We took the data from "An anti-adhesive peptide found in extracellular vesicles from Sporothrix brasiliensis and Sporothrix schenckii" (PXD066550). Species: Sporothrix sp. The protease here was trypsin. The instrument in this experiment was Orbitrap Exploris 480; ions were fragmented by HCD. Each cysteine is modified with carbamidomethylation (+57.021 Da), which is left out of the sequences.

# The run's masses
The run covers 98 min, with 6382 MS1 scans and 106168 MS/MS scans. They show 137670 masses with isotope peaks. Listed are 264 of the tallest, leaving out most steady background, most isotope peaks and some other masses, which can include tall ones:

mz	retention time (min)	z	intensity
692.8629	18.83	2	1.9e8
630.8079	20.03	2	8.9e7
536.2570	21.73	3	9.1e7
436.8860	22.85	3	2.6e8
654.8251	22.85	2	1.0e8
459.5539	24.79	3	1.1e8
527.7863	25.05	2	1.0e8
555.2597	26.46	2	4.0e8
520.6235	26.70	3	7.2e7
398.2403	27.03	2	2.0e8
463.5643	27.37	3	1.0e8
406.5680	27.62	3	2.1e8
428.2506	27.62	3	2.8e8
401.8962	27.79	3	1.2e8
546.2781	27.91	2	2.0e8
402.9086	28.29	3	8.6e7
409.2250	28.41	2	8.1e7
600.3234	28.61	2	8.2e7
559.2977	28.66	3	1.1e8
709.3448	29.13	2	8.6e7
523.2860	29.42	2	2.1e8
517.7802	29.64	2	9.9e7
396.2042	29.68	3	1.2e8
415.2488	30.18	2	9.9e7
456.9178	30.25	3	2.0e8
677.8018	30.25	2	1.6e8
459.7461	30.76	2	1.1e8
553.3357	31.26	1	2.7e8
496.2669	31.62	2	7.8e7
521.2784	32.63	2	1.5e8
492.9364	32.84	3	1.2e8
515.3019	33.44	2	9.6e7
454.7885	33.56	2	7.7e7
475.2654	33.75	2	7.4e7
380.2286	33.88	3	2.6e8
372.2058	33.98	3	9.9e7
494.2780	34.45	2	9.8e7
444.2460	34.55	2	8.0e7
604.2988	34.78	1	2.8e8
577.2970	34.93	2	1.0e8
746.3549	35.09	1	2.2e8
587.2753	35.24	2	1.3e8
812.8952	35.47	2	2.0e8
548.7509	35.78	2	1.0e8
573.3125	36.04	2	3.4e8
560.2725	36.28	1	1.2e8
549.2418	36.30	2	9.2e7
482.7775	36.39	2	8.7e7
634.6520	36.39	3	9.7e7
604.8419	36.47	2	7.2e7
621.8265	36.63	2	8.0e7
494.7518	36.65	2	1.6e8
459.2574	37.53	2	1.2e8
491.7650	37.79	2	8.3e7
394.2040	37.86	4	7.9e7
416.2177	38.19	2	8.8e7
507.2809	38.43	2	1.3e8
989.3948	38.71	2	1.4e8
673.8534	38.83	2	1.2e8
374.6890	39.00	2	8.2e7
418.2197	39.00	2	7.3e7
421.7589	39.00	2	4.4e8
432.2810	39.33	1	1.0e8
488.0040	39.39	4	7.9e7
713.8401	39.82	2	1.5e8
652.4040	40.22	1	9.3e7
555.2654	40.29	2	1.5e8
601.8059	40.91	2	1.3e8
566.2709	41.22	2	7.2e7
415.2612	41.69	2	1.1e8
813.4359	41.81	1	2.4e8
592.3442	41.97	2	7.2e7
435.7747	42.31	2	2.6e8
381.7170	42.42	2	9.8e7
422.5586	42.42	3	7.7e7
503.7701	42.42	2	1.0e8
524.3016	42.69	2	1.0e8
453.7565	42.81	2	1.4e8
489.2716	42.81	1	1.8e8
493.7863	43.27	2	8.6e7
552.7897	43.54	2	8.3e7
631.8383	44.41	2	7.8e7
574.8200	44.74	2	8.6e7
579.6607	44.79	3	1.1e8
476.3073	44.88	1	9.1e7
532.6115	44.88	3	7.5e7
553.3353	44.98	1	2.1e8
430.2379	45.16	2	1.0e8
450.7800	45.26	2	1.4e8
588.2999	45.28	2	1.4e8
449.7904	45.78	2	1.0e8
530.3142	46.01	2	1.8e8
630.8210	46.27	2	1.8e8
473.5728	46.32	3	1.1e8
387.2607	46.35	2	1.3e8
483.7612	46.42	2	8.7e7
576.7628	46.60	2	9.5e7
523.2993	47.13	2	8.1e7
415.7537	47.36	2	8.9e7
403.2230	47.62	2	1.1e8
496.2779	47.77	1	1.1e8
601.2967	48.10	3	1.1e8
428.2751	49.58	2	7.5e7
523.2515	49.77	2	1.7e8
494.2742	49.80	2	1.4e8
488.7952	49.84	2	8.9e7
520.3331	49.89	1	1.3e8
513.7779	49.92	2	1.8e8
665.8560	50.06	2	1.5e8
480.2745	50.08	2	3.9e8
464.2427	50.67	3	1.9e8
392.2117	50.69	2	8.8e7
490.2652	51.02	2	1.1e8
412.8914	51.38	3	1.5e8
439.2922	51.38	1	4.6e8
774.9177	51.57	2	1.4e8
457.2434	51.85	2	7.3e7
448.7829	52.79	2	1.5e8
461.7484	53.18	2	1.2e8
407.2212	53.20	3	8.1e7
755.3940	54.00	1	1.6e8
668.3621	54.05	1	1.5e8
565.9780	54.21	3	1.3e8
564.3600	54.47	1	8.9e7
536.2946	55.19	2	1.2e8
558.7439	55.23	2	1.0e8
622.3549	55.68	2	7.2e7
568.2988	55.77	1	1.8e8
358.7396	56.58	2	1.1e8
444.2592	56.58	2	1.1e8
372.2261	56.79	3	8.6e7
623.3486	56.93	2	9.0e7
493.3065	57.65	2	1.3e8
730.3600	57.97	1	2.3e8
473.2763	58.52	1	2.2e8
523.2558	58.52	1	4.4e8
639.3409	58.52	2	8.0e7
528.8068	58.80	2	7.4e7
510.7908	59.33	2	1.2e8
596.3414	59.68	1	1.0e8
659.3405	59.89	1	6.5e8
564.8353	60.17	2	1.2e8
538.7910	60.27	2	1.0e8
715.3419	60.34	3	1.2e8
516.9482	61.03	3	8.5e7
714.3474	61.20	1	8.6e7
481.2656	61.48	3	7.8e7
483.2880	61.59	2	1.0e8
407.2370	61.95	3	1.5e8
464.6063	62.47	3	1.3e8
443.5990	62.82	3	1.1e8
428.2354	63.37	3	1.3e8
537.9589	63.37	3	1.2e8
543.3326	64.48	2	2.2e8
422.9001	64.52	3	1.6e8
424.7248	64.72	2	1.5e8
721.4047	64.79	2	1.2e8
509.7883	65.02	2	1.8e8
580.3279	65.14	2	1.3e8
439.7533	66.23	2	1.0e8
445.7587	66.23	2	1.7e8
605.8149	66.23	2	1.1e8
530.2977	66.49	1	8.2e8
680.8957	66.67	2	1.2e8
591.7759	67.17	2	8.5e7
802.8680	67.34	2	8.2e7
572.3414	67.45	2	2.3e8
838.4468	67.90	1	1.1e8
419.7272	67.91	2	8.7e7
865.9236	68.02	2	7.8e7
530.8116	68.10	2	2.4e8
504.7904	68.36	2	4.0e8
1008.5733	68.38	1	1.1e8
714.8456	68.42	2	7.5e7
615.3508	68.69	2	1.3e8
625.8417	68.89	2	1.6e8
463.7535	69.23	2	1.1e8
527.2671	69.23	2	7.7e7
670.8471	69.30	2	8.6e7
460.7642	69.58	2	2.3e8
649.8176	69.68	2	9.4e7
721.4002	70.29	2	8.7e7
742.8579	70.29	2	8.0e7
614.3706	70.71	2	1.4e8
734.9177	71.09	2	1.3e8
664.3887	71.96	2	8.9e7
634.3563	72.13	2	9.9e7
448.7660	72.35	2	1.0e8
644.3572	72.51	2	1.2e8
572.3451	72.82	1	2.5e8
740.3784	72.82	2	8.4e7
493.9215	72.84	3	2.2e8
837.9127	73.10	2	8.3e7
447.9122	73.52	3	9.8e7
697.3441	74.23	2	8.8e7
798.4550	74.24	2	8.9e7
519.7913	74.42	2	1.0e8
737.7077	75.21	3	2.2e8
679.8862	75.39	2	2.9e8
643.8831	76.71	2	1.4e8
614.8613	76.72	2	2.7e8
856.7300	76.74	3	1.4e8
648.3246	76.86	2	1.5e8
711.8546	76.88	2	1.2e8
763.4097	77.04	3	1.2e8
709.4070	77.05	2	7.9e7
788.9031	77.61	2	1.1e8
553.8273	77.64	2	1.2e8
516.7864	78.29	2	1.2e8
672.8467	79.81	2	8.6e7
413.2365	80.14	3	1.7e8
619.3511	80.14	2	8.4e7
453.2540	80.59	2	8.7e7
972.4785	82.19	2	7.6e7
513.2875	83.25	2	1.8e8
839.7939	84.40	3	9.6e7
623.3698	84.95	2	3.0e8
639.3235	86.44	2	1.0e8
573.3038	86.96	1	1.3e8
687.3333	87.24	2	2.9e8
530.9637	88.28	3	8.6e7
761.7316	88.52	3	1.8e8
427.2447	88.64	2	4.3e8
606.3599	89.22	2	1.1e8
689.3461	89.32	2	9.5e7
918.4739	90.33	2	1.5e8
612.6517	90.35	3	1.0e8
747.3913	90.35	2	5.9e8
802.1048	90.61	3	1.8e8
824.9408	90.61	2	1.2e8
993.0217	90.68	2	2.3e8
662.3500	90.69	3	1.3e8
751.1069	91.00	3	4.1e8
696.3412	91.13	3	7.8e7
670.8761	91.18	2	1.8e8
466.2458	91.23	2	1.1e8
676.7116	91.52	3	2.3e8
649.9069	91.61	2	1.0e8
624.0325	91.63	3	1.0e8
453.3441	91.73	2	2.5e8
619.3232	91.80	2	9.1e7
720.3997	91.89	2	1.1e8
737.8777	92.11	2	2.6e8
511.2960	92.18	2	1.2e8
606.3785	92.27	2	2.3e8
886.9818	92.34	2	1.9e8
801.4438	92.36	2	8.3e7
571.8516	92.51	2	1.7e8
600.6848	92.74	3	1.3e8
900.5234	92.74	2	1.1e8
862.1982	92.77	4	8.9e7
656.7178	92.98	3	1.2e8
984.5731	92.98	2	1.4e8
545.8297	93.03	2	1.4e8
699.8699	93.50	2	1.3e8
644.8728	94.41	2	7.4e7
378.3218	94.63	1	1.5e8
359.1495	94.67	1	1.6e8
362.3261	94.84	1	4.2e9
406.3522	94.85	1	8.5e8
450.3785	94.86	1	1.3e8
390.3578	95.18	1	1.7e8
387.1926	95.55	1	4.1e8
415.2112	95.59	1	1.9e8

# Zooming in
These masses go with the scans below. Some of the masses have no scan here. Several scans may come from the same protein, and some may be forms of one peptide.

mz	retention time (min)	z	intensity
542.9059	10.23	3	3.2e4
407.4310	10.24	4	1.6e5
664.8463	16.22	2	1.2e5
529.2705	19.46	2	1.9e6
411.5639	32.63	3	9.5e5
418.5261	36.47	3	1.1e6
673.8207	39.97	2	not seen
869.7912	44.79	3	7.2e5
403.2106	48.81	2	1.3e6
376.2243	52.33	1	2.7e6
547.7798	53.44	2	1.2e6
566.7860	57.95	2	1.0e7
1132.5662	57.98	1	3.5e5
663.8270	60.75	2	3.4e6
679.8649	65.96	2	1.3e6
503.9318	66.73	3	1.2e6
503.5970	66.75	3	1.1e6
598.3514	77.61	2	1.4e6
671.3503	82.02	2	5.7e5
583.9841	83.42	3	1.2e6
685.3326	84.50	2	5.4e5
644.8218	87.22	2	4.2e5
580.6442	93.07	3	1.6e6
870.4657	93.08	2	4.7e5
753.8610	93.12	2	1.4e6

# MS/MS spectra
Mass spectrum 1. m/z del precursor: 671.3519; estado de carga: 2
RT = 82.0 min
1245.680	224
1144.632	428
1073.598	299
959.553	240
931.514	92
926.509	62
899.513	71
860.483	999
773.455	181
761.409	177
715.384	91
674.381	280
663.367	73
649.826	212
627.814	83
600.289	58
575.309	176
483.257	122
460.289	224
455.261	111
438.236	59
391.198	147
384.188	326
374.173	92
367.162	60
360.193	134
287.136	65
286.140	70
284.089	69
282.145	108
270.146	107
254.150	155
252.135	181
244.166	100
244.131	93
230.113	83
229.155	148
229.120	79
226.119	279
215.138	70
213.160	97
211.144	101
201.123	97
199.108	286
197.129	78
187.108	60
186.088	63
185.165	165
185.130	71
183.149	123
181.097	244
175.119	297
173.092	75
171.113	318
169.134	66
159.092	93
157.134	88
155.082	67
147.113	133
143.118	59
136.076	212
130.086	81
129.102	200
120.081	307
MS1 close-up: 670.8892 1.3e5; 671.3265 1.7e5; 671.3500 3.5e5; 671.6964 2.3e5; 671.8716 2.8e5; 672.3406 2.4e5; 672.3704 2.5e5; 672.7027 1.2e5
Possible sequences:
1. [Gln->pyro-Glu]-QAVEGLSVADLEK (confidence 0.90)
From: phenylalanine--tRNA ligase (FRS2, A0ABP0BUD2, Sporothrix eucalyptigena)
Annotation: {"147.113": "y1", "575.309": "y5", "674.381": "y6", "761.409": "y7", "931.514": "y9", "282.145": "b3", "129.102": "y1-H2O", "130.086": "y1-NH3", "155.082": "a2", "254.150": "a3"}

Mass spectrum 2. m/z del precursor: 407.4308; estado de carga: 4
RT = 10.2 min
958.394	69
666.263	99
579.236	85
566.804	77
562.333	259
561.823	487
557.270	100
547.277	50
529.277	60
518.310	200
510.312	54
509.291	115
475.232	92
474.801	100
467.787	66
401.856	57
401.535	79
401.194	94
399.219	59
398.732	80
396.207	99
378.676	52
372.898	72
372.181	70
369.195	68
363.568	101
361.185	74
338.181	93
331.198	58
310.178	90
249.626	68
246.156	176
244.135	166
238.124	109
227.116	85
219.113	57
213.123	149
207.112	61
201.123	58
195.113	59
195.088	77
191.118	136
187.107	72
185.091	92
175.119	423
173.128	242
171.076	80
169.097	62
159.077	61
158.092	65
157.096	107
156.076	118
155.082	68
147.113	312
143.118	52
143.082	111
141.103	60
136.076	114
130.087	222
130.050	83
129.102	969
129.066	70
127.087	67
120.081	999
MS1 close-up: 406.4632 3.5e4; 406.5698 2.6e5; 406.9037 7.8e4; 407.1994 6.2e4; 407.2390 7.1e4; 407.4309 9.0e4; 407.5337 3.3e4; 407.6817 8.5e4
Possible sequences:
1. FAAGQGHSDSGNHDAR (confidence 0.99)
From: Initiation-specific alpha-1,6-mannosyltransferase (SEUCBS140593_007845, A0ABP0CJG5, Sporothrix eucalyptigena)
Annotation: {"175.119": "y1", "246.156": "y2", "361.185": "y3", "249.626": "y4++", "219.113": "b2", "475.232": "b5", "378.676": "b8++", "958.394": "b10", "158.092": "y1-NH3", "191.118": "a2", "120.081": "imm F"}

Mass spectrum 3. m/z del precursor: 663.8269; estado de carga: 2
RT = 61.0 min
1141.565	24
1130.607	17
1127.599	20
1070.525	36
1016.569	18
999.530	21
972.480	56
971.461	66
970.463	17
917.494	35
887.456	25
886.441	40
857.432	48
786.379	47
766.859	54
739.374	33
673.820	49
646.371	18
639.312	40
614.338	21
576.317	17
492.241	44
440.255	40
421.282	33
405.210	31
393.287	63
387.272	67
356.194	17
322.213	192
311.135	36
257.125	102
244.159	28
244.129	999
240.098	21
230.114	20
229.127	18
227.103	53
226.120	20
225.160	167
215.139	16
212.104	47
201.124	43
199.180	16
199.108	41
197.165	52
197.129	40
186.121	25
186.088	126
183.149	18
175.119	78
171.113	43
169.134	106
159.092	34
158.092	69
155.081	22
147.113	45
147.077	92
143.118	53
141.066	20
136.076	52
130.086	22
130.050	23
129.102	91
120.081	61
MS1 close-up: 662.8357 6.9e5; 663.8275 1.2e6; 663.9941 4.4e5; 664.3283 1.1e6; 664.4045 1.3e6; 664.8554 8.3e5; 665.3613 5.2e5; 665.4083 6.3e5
Possible sequences:
1. NAAVNAFFSGGSGK (confidence 0.99)
From: WSC domain-containing protein (SEPCBS57363_003688, A0ABP0DP29, Sporothrix epigloea)
Annotation: {"147.113": "y1", "405.210": "y5", "492.241": "y6", "639.312": "y7", "786.379": "y8", "971.461": "y10", "1070.525": "y11", "1141.565": "y12", "186.088": "b2", "257.125": "b3", "356.194": "b4", "129.102": "y1-H2O", "130.086": "y1-NH3", "240.098": "b3-NH3", "158.092": "a2", "229.127": "a3", "120.081": "imm F"}

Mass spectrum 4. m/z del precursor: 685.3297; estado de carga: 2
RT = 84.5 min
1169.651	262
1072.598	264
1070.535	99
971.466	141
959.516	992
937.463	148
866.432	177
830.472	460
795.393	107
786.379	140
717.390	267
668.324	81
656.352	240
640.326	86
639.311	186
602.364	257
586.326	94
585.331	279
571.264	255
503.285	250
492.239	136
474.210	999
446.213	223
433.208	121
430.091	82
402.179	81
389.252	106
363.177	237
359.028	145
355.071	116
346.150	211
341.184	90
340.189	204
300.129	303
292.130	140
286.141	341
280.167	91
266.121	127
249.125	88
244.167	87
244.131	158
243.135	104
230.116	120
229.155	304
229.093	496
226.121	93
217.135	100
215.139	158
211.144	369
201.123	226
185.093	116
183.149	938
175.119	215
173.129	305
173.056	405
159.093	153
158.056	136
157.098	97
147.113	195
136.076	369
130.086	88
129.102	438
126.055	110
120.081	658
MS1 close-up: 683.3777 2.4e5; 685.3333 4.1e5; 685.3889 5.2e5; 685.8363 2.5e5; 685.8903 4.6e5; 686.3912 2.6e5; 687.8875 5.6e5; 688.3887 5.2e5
Relative to scan 3, the neutral mass is about 43.01 Da heavier. Recurring here: scan 3's y1, y6, y7, y8, y10 and y11. Shifted by that mass: scan 3's b2 to 229.093, b3 to 300.129.
Possible sequences:
1. [Carbamyl]-NAAVNAFFSGGSGK (confidence 0.90)
From: WSC domain-containing protein (SEPCBS57363_003688, A0ABP0DP29, Sporothrix epigloea)
Annotation: {"147.113": "y1", "492.239": "y6", "639.311": "y7", "786.379": "y8", "971.466": "y10", "1070.535": "y11", "158.056": "b1", "229.093": "b2", "300.129": "b3", "129.102": "y1-H2O", "130.086": "y1-NH3", "120.081": "imm F"}

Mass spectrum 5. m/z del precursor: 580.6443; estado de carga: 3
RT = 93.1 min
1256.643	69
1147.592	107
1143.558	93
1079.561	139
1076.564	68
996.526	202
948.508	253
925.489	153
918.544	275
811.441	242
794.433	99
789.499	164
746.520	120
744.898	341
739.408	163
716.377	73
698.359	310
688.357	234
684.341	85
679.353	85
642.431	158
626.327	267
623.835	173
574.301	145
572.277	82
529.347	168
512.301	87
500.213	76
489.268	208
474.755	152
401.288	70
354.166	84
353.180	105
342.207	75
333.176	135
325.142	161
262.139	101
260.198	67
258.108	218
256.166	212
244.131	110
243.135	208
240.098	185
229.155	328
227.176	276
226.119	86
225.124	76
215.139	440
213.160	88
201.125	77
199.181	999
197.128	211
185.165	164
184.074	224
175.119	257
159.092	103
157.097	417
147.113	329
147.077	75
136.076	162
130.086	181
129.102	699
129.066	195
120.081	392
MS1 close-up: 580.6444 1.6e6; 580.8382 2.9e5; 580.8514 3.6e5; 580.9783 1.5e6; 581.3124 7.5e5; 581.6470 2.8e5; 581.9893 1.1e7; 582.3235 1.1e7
Possible sequences:
1. LIEQIM[Oxidation]AWLHGVADK (confidence 0.99)
From: Initiation-specific alpha-1,6-mannosyltransferase (SEUCBS140593_007845, A0ABP0CJG5, Sporothrix eucalyptigena)
Annotation: {"147.113": "y1", "262.139": "y2", "333.176": "y3", "489.268": "y5", "626.327": "y6", "739.408": "y7", "925.489": "y8", "996.526": "y9", "1143.558": "y10", "572.277": "y10++", "1256.643": "y11", "227.176": "b2", "129.102": "y1-H2O", "130.086": "y1-NH3", "244.131": "y2-H2O", "1079.561": "y10-CH4SO", "684.341": "y12-NH3++", "199.181": "a2", "159.092": "imm W"}

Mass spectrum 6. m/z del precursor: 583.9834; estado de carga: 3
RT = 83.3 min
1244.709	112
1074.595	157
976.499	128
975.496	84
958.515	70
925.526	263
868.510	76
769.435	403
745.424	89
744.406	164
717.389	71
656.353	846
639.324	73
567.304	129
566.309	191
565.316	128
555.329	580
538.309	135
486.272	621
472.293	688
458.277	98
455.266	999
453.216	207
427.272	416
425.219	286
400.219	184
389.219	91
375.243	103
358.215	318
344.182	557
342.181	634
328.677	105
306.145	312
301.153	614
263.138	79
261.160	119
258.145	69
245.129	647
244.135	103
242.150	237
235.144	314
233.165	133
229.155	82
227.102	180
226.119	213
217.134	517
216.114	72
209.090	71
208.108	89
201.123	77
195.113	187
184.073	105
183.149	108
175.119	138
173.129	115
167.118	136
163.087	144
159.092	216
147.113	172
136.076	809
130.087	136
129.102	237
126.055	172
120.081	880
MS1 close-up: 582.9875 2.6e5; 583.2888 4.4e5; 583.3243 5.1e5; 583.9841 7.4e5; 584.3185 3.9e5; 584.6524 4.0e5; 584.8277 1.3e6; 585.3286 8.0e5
Possible sequences:
1. VYGWGLSLERPTMIK (confidence 0.65)
From: phenylalanine--tRNA ligase (FRS2, A0ABP0BUD2, Sporothrix eucalyptigena), if the peptide is right
Annotation: {"147.113": "y1", "745.424": "y6", "1074.595": "y9", "1244.709": "y11", "744.406": "y13++", "263.138": "b2", "129.102": "y1-H2O", "130.087": "y1-NH3", "245.129": "b2-H2O", "235.144": "a2", "136.076": "imm Y", "159.092": "imm W"}

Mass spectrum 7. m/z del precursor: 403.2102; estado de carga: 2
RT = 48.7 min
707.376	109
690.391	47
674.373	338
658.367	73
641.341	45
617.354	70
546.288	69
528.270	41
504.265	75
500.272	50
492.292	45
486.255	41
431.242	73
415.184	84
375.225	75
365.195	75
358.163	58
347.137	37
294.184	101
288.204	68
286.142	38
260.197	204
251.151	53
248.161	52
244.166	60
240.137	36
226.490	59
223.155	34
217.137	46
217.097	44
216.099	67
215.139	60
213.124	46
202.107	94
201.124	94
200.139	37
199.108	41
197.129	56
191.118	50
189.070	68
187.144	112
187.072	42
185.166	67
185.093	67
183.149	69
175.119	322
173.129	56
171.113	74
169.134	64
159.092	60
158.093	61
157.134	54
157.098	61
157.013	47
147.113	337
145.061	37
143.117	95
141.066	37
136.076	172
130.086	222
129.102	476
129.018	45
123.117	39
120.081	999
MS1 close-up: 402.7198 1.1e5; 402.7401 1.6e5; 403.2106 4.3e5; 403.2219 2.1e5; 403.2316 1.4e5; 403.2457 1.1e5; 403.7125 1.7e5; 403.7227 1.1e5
Possible sequences:
1. MGLEDLK (confidence 0.99)
From: phenylalanine--tRNA ligase (FRS2, A0ABP0BUD2, Sporothrix eucalyptigena)
Annotation: {"147.113": "y1", "260.197": "y2", "375.225": "y3", "504.265": "y4", "617.354": "y5", "674.373": "y6", "189.070": "b2", "129.102": "y1-H2O", "130.086": "y1-NH3", "486.255": "y4-H2O", "358.163": "internal LED", "415.184": "internal GLED"}

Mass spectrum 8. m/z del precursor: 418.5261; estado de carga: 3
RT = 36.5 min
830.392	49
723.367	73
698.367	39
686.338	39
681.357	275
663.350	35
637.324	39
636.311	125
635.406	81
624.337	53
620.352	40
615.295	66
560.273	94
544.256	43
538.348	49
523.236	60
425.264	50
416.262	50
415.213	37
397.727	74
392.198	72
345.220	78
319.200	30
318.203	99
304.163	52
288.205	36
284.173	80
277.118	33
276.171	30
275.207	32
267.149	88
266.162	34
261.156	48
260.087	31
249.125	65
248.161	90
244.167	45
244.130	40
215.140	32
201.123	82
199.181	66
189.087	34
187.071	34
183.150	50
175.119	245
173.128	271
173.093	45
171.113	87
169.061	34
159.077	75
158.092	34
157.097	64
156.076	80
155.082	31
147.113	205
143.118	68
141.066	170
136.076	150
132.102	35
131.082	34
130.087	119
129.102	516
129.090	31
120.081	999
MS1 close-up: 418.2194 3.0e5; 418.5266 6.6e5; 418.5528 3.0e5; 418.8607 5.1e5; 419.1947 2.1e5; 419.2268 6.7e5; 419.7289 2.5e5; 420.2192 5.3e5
Possible sequences:
1. FFEGSAAEMHK (confidence 0.99)
From: hydroxyacylglutathione hydrolase (GLO2, A0ABP0D2A9, Sporothrix eucalyptigena)
Annotation: {"147.113": "y1", "284.173": "y2", "415.213": "y3", "544.256": "y4", "615.295": "y5", "686.338": "y6", "830.392": "y8", "129.102": "y1-H2O", "130.087": "y1-NH3", "266.162": "y2-H2O", "267.149": "a2", "120.081": "imm F"}

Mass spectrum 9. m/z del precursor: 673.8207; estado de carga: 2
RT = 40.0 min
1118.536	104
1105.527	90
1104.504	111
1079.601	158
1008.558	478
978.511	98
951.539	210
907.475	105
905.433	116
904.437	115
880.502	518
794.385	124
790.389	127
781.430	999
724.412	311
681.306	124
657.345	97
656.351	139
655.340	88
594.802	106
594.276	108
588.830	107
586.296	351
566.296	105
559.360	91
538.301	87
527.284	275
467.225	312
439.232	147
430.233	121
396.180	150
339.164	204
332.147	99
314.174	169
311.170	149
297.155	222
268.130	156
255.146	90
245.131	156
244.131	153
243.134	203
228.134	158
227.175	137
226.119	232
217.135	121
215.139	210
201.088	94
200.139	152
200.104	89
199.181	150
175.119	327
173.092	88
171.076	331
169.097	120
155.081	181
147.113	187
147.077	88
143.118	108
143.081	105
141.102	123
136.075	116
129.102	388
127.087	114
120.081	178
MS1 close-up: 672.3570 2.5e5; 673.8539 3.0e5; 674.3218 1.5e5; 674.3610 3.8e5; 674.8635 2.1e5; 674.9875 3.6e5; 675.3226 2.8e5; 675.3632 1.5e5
Possible sequences:
1. LEAENGFPDQAR (confidence 0.99)
From: U4/U6 x U5 tri-snRNP complex subunit Prp1 (prp1, A0ABP0BM62, Sporothrix eucalyptigena)
Annotation: {"175.119": "y1", "586.296": "y5", "790.389": "y7", "904.437": "y8", "1104.504": "y10", "243.134": "b2", "314.174": "b3", "215.139": "a2", "120.081": "imm F", "905.433": "y8 isotope"}

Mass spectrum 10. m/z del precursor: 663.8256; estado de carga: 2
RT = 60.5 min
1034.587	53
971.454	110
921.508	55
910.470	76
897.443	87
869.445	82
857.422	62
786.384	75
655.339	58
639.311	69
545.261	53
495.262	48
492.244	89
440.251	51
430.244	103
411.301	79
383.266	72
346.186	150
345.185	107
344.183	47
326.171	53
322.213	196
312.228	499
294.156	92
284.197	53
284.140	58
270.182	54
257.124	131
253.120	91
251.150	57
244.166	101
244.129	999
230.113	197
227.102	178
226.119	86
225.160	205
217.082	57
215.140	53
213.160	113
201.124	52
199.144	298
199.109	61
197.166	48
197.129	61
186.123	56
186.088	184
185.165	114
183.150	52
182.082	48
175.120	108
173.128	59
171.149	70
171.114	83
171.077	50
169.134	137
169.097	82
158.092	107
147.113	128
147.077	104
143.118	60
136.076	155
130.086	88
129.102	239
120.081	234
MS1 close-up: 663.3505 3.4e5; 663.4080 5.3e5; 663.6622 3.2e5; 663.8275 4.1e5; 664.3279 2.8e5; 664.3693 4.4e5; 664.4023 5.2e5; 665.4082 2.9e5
The same precursor as scan 3. The peaks in common include that scan's b2, b3, y1, y6, y7, y8 and y10.
Possible sequences:
1. NAAVNAFFSGGSGK (confidence 0.99)
From: WSC domain-containing protein (SEPCBS57363_003688, A0ABP0DP29, Sporothrix epigloea)
Annotation: {"147.113": "y1", "492.244": "y6", "639.311": "y7", "786.384": "y8", "857.422": "y9", "971.454": "y10", "186.088": "b2", "257.124": "b3", "129.102": "y1-H2O", "130.086": "y1-NH3", "186.123": "y2-H2O", "158.092": "a2", "120.081": "imm F"}

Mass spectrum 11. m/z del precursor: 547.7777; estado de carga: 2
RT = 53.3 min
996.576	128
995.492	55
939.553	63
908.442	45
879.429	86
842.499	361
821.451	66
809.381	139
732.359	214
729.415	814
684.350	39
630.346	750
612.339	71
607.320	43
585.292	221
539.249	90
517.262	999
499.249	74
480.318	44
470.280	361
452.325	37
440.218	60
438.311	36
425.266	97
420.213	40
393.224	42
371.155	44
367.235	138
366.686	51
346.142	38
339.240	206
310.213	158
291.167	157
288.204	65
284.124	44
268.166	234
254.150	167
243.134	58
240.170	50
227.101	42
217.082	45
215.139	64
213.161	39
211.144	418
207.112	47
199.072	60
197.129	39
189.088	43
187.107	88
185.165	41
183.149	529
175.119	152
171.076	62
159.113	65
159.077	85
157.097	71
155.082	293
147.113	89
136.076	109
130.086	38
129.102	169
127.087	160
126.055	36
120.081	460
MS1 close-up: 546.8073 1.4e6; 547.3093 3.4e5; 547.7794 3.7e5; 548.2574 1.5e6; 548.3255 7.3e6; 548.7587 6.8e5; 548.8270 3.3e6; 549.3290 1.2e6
Possible sequences:
1. VSVSDVDFAR (confidence 0.90)
From: U4/U6 x U5 tri-snRNP complex subunit Prp1 (prp1, A0ABP0BM62, Sporothrix eucalyptigena)
Annotation: {"175.119": "y1", "393.224": "y3", "607.320": "y5", "809.381": "y7", "908.442": "y8", "995.492": "y9", "187.107": "b2", "268.166": "b3-H2O", "159.113": "a2", "120.081": "imm F"}

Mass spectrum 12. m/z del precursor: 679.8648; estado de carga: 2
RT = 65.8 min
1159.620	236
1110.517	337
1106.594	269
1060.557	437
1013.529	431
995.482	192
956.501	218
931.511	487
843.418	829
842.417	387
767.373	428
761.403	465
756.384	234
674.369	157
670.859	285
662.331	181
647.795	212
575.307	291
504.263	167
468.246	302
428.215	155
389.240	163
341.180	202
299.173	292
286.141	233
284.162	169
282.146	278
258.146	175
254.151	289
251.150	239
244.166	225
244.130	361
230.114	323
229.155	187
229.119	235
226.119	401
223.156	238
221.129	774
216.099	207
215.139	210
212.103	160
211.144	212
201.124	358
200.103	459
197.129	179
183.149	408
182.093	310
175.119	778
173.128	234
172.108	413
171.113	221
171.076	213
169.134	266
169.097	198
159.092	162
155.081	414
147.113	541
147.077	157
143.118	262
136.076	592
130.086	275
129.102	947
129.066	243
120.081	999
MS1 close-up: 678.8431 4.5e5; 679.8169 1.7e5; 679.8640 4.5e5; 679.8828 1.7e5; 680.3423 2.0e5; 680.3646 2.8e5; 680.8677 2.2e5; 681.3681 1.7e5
Relative to scan 1, the neutral mass is about 17.03 Da heavier. Shared peaks include scan 1's y1, y5, y6, y7 and y9. Moved by the same mass: scan 1's b3 to 299.173.
Possible sequences:
1. QAVEGLSVADLEK (confidence 0.99)
From: phenylalanine--tRNA ligase (FRS2, A0ABP0BUD2, Sporothrix eucalyptigena)
Annotation: {"147.113": "y1", "389.240": "y3", "504.263": "y4", "575.307": "y5", "674.369": "y6", "761.403": "y7", "931.511": "y9", "1060.557": "y10", "1159.620": "y11", "200.103": "b2", "299.173": "b3", "428.215": "b4", "129.102": "y1-H2O", "130.086": "y1-NH3", "258.146": "y2-H2O", "182.093": "b2-H2O", "282.146": "b3-NH3", "172.108": "a2", "670.859": "precursor-H2O++", "286.141": "internal VEG"}

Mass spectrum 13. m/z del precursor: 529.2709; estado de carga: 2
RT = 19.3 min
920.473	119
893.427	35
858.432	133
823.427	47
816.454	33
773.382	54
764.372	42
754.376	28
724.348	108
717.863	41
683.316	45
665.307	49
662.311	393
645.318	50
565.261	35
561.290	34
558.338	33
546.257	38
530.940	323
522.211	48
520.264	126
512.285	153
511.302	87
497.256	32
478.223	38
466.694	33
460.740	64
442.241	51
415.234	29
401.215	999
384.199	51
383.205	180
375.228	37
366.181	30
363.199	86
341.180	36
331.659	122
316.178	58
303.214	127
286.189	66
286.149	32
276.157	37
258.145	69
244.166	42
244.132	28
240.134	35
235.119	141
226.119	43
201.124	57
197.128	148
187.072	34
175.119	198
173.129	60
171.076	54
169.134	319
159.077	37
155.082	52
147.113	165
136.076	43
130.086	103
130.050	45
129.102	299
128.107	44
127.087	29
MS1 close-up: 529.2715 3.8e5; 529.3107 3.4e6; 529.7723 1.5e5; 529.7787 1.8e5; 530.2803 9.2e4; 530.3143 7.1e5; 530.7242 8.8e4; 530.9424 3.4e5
Possible sequences:
1. HPVYGEVEK (confidence 0.99)
From: Initiation-specific alpha-1,6-mannosyltransferase (SEUCBS140593_007845, A0ABP0CJG5, Sporothrix eucalyptigena)
Annotation: {"147.113": "y1", "276.157": "y2", "375.228": "y3", "561.290": "y5", "724.348": "y6", "823.427": "y7", "920.473": "y8", "460.740": "y8++", "235.119": "b2", "497.256": "b4", "683.316": "b6", "129.102": "y1-H2O", "130.086": "y1-NH3", "258.145": "y2-H2O", "316.178": "b3-H2O", "665.307": "b6-H2O", "764.372": "b7-H2O", "893.427": "b8-H2O", "520.264": "precursor-H2O++", "546.257": "internal PVYGE", "136.076": "imm Y"}

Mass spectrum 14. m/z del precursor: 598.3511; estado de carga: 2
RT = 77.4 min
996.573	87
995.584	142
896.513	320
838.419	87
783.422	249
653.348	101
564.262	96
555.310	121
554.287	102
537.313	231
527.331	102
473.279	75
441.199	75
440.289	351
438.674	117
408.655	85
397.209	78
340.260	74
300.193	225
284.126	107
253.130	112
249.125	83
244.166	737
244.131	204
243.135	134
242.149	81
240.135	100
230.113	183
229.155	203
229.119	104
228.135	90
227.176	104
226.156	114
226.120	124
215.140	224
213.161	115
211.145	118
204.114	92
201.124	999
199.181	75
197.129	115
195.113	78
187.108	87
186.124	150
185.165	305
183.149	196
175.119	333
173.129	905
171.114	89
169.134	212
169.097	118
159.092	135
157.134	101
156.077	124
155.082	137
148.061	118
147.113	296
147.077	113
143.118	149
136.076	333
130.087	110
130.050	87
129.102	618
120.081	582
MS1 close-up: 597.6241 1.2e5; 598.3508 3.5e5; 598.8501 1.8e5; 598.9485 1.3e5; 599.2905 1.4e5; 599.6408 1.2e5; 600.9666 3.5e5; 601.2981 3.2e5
Possible sequences:
1. SLVIDLDPVPK (confidence 0.99)
From: Phosphopantothenate--cysteine ligase cab2 (CAB2, A0ABP0BIB0, Sporothrix eucalyptigena)
Annotation: {"147.113": "y1", "244.166": "y2", "440.289": "y4", "555.310": "y5", "783.422": "y7", "896.513": "y8", "995.584": "y9", "201.124": "b2", "300.193": "b3", "129.102": "y1-H2O", "130.087": "y1-NH3", "226.156": "y2-H2O", "173.129": "a2", "441.199": "internal DLDP"}

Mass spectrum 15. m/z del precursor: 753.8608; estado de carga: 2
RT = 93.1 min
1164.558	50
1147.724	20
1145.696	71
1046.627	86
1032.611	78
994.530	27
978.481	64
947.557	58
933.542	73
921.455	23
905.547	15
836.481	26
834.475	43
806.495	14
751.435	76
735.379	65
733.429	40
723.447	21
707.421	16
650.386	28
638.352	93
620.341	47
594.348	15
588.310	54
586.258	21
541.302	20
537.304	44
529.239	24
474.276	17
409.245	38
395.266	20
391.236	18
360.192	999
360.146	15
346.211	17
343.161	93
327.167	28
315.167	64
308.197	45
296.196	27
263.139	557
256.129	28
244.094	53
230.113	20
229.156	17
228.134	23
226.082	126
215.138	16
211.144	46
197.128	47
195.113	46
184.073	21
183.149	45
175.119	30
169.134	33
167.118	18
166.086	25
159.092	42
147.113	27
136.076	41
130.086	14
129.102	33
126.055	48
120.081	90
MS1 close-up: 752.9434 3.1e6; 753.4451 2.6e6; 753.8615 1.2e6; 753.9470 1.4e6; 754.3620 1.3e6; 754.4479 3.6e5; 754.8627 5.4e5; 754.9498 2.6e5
Possible sequences:
1. [Acetyl]-SNVWGWFGGGAAQK (confidence 0.99)
From: Vacuolar-sorting protein SNF7 (SNF7, A0ABP0CPE4, Sporothrix eucalyptigena)
Annotation: {"147.113": "y1", "346.211": "y3", "588.310": "y7", "735.379": "y8", "921.455": "y9", "978.481": "y10", "1164.558": "y11", "244.094": "b2", "343.161": "b3", "529.239": "b4", "586.258": "b5", "129.102": "y1-H2O", "130.086": "y1-NH3", "226.082": "b2-H2O", "315.167": "a3", "120.081": "imm F", "159.092": "imm W"}

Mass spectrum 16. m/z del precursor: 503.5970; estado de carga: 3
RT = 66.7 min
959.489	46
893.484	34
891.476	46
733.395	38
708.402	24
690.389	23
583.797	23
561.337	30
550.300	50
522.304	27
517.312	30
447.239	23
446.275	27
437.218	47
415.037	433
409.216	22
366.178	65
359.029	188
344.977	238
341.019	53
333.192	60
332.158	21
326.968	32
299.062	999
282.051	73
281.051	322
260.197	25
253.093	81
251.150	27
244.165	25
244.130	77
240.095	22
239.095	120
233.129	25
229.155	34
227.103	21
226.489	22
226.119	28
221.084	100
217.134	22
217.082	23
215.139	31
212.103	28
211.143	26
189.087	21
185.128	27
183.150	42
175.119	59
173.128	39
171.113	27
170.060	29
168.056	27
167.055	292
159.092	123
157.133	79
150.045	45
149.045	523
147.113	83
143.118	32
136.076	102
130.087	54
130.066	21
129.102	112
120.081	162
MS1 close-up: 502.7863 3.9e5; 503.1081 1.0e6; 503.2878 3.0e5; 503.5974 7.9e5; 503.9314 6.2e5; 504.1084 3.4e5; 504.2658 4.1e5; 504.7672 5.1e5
Possible sequences:
1. ALDHLPESEALWK (confidence 0.90)
From: U4/U6 x U5 tri-snRNP complex subunit Prp1 (prp1, A0ABP0BM62, Sporothrix eucalyptigena)
Annotation: {"147.113": "y1", "333.192": "y2", "446.275": "y3", "517.312": "y4", "733.395": "y6", "959.489": "y8", "185.128": "b2", "437.218": "b4", "550.300": "b5", "129.102": "y1-H2O", "130.087": "y1-NH3", "157.133": "a2", "409.216": "a4", "522.304": "a5", "159.092": "imm W"}

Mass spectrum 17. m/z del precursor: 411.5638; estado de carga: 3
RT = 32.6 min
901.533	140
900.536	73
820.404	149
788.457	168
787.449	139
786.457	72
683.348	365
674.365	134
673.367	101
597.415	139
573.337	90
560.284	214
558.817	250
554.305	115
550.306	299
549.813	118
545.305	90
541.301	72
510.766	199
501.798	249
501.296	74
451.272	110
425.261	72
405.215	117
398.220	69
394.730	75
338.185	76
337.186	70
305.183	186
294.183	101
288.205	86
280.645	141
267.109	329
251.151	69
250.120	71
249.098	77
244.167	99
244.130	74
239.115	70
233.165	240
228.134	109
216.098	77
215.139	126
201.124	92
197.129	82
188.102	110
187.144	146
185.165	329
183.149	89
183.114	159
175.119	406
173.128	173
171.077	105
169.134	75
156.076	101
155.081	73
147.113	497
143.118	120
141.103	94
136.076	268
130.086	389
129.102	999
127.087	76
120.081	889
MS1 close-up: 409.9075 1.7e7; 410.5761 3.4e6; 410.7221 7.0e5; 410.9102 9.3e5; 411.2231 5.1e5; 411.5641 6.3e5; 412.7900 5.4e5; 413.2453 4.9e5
Possible sequences:
1. VISLHEEHIR (confidence 0.99)
From: Phosphopantothenate--cysteine ligase cab2 (CAB2, A0ABP0BIB0, Sporothrix eucalyptigena)
Annotation: {"175.119": "y1", "288.205": "y2", "425.261": "y3", "554.305": "y4", "683.348": "y5", "820.404": "y6", "510.766": "y8++", "185.165": "a2"}

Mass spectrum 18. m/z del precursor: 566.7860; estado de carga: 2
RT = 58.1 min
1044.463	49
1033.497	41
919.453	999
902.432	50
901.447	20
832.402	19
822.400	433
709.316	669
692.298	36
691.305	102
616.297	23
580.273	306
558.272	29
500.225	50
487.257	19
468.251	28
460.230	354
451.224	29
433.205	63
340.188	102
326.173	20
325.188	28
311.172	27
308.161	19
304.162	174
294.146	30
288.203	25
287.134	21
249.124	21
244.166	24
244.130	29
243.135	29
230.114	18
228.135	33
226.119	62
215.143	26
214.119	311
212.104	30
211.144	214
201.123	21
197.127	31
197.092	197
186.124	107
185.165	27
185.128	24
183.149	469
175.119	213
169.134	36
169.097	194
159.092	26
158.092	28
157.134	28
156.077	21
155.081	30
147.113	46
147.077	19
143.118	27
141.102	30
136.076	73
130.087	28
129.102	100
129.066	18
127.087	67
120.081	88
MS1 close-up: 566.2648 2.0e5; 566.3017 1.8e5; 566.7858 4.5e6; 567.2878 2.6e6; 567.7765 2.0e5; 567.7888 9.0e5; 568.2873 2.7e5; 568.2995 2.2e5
Possible sequences:
1. VNPLEFEER (confidence 0.99)
From: Initiation-specific alpha-1,6-mannosyltransferase (SEUCBS140593_007845, A0ABP0CJG5, Sporothrix eucalyptigena)
Annotation: {"175.119": "y1", "304.162": "y2", "433.205": "y3", "580.273": "y4", "709.316": "y5", "822.400": "y6", "919.453": "y7", "460.230": "y7++", "1033.497": "y8", "214.119": "b2", "311.172": "b3", "158.092": "y1-NH3", "287.134": "y2-NH3", "691.305": "y5-H2O", "901.447": "y7-H2O", "902.432": "y7-NH3", "451.224": "y7-H2O++", "197.092": "b2-NH3", "294.146": "b3-NH3", "186.124": "a2", "558.272": "precursor-NH3++", "183.149": "internal PL-CO", "211.144": "internal PL", "212.104": "internal NP", "243.135": "internal LE", "325.188": "internal NPL", "340.188": "internal PLE", "487.257": "internal PLEF", "616.297": "internal PLEFE", "120.081": "imm F"}

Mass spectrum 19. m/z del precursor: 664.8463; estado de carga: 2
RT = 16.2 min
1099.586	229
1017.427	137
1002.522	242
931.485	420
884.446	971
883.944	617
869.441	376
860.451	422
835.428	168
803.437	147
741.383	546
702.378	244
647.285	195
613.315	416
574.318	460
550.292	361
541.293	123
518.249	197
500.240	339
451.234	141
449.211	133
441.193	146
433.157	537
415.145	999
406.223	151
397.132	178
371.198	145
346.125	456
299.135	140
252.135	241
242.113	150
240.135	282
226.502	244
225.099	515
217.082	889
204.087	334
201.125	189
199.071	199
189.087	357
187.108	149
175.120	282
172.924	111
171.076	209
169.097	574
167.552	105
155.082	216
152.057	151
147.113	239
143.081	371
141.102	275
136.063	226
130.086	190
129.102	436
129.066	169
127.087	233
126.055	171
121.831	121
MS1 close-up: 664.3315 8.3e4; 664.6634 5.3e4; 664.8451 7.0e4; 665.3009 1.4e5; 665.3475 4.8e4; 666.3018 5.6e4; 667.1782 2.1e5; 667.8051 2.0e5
Possible sequences: unidentified

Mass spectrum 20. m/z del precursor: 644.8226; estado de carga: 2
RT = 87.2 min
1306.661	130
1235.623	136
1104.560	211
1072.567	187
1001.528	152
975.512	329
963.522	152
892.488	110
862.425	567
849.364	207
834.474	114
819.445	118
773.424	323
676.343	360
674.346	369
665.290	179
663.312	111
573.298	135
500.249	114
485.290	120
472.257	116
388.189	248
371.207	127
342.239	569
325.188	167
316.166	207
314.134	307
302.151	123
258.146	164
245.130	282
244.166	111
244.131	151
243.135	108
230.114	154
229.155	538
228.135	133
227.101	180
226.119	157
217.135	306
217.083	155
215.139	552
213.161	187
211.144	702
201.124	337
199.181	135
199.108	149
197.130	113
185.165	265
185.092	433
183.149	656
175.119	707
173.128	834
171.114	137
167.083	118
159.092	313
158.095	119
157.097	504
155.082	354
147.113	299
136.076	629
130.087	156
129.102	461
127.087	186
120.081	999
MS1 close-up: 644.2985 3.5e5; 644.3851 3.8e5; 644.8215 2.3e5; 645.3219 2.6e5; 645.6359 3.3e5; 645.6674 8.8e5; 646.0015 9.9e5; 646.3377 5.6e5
Possible sequences:
1. SPELWCELVR (confidence 0.90)
From: U4/U6 x U5 tri-snRNP complex subunit Prp1 (prp1, A0ABP0BM62, Sporothrix eucalyptigena)
Annotation: {"175.119": "y1", "676.343": "y5", "862.425": "y6", "975.512": "y7", "1104.560": "y8", "185.092": "b2", "314.134": "b3", "158.095": "y1-NH3", "167.083": "b2-H2O", "157.097": "a2", "159.092": "imm W"}

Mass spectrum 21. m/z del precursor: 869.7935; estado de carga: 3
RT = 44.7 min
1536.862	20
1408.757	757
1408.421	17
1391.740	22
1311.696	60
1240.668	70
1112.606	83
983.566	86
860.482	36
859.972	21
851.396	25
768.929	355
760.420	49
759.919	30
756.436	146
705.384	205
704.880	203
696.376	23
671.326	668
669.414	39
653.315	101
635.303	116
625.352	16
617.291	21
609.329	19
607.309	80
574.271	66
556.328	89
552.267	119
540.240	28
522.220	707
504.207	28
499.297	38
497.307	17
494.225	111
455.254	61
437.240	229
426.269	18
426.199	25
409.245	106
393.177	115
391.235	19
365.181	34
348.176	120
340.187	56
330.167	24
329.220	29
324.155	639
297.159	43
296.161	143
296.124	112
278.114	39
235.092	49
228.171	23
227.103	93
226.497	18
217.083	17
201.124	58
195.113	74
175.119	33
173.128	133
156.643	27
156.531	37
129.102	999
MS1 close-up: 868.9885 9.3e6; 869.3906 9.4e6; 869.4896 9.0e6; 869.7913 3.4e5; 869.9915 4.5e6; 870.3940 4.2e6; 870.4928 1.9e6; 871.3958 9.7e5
Possible sequences: unknown
Some peaks fit a peptide that may have been co-isolated: TVKPAQENISLGPQVR/2 at m/z 868.99, with y1 175.119, b2 201.124, b3 329.220, b4 426.269, b5 497.307, y4 499.297, y7 756.436, y9 983.566, y10 1112.606, y11 1240.668, y12 1311.696, y13 1408.757

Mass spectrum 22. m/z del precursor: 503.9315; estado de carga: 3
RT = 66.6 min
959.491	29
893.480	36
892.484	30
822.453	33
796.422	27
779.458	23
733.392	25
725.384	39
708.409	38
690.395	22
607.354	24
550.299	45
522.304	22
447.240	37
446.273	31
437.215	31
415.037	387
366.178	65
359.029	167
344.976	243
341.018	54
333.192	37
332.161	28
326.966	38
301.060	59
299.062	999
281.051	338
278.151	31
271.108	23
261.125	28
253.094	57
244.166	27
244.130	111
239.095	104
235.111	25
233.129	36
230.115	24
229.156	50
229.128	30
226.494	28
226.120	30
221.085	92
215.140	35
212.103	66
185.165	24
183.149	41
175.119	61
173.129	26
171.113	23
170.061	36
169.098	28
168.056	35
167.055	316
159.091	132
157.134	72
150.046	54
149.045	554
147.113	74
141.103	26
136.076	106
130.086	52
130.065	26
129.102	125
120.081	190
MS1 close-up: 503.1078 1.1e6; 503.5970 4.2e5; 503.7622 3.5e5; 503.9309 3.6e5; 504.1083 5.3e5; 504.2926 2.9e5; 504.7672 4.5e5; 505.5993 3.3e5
Possible sequences:
1. ALDHLPESEALWK selected as M+1 (confidence 0.90)
From: U4/U6 x U5 tri-snRNP complex subunit Prp1 (prp1, A0ABP0BM62, Sporothrix eucalyptigena)
Annotation: {"147.113": "y1", "333.192": "y2", "446.273": "y3", "733.392": "y6", "959.491": "y8", "437.215": "b4", "550.299": "b5", "129.102": "y1-H2O", "130.086": "y1-NH3", "157.134": "a2", "522.304": "a5", "159.091": "imm W"}

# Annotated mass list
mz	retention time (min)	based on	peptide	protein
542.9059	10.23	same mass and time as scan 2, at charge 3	FAAGQGHSDSGNHDAR	Initiation-specific alpha-1,6-mannosyltransferase (A0ABP0CJG5)
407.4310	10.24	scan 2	FAAGQGHSDSGNHDAR	Initiation-specific alpha-1,6-mannosyltransferase (A0ABP0CJG5)
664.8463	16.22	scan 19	not assigned	-
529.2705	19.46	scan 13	HPVYGEVEK	Initiation-specific alpha-1,6-mannosyltransferase (A0ABP0CJG5)
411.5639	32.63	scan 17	VISLHEEHIR	CAB2
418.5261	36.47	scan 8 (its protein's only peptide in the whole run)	FFEGSAAEMHK	GLO2 (rests on one peptide)
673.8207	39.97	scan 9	LEAENGFPDQAR	prp1
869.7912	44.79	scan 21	not assigned	-
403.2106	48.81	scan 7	MGLEDLK	FRS2
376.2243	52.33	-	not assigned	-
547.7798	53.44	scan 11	VSVSDVDFAR	prp1
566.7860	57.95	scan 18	VNPLEFEER	Initiation-specific alpha-1,6-mannosyltransferase (A0ABP0CJG5)
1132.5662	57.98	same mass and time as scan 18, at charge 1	VNPLEFEER	Initiation-specific alpha-1,6-mannosyltransferase (A0ABP0CJG5)
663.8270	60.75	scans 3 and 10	NAAVNAFFSGGSGK	WSC domain-containing protein (A0ABP0DP29)
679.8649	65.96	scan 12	QAVEGLSVADLEK	FRS2
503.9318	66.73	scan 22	ALDHLPESEALWK selected as M+1	prp1
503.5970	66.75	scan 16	ALDHLPESEALWK	prp1
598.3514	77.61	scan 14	SLVIDLDPVPK	CAB2
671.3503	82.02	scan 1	[Gln->pyro-Glu]-QAVEGLSVADLEK	FRS2
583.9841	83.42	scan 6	VYGWGLSLERPTMIK (uncertain)	FRS2, if the peptide is right
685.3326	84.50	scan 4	[Carbamyl]-NAAVNAFFSGGSGK	WSC domain-containing protein (A0ABP0DP29)
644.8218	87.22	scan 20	SPELWCELVR	prp1
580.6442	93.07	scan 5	LIEQIM[Oxidation]AWLHGVADK	Initiation-specific alpha-1,6-mannosyltransferase (A0ABP0CJG5)
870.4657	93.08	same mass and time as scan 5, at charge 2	LIEQIM[Oxidation]AWLHGVADK	Initiation-specific alpha-1,6-mannosyltransferase (A0ABP0CJG5)
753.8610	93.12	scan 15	[Acetyl]-SNVWGWFGGGAAQK	SNF7

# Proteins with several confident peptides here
- Scans 1, 7 and 12: 2 peptides of phenylalanine--tRNA ligase (FRS2, A0ABP0BUD2, Sporothrix eucalyptigena). These scans cover residues 84-96 and 411-417 of its 511 residues. Scan 6 may belong here too.
- Scans 2, 5, 13 and 18: 4 peptides of Initiation-specific alpha-1,6-mannosyltransferase (SEUCBS140593_007845, A0ABP0CJG5, Sporothrix eucalyptigena). These scans cover residues 152-160, 299-313, 380-395 and 417-425 of its 535 residues.
- Scans 9, 11, 16, 20 and 22: 4 peptides of U4/U6 x U5 tri-snRNP complex subunit Prp1 (prp1, A0ABP0BM62, Sporothrix eucalyptigena). These scans cover residues 275-284, 385-397, 641-652 and 766-775 of its 929 residues.
- Scans 14 and 17: 2 peptides of Phosphopantothenate--cysteine ligase cab2 (CAB2, A0ABP0BIB0, Sporothrix eucalyptigena). These scans cover residues 248-258 and 345-354 of its 363 residues.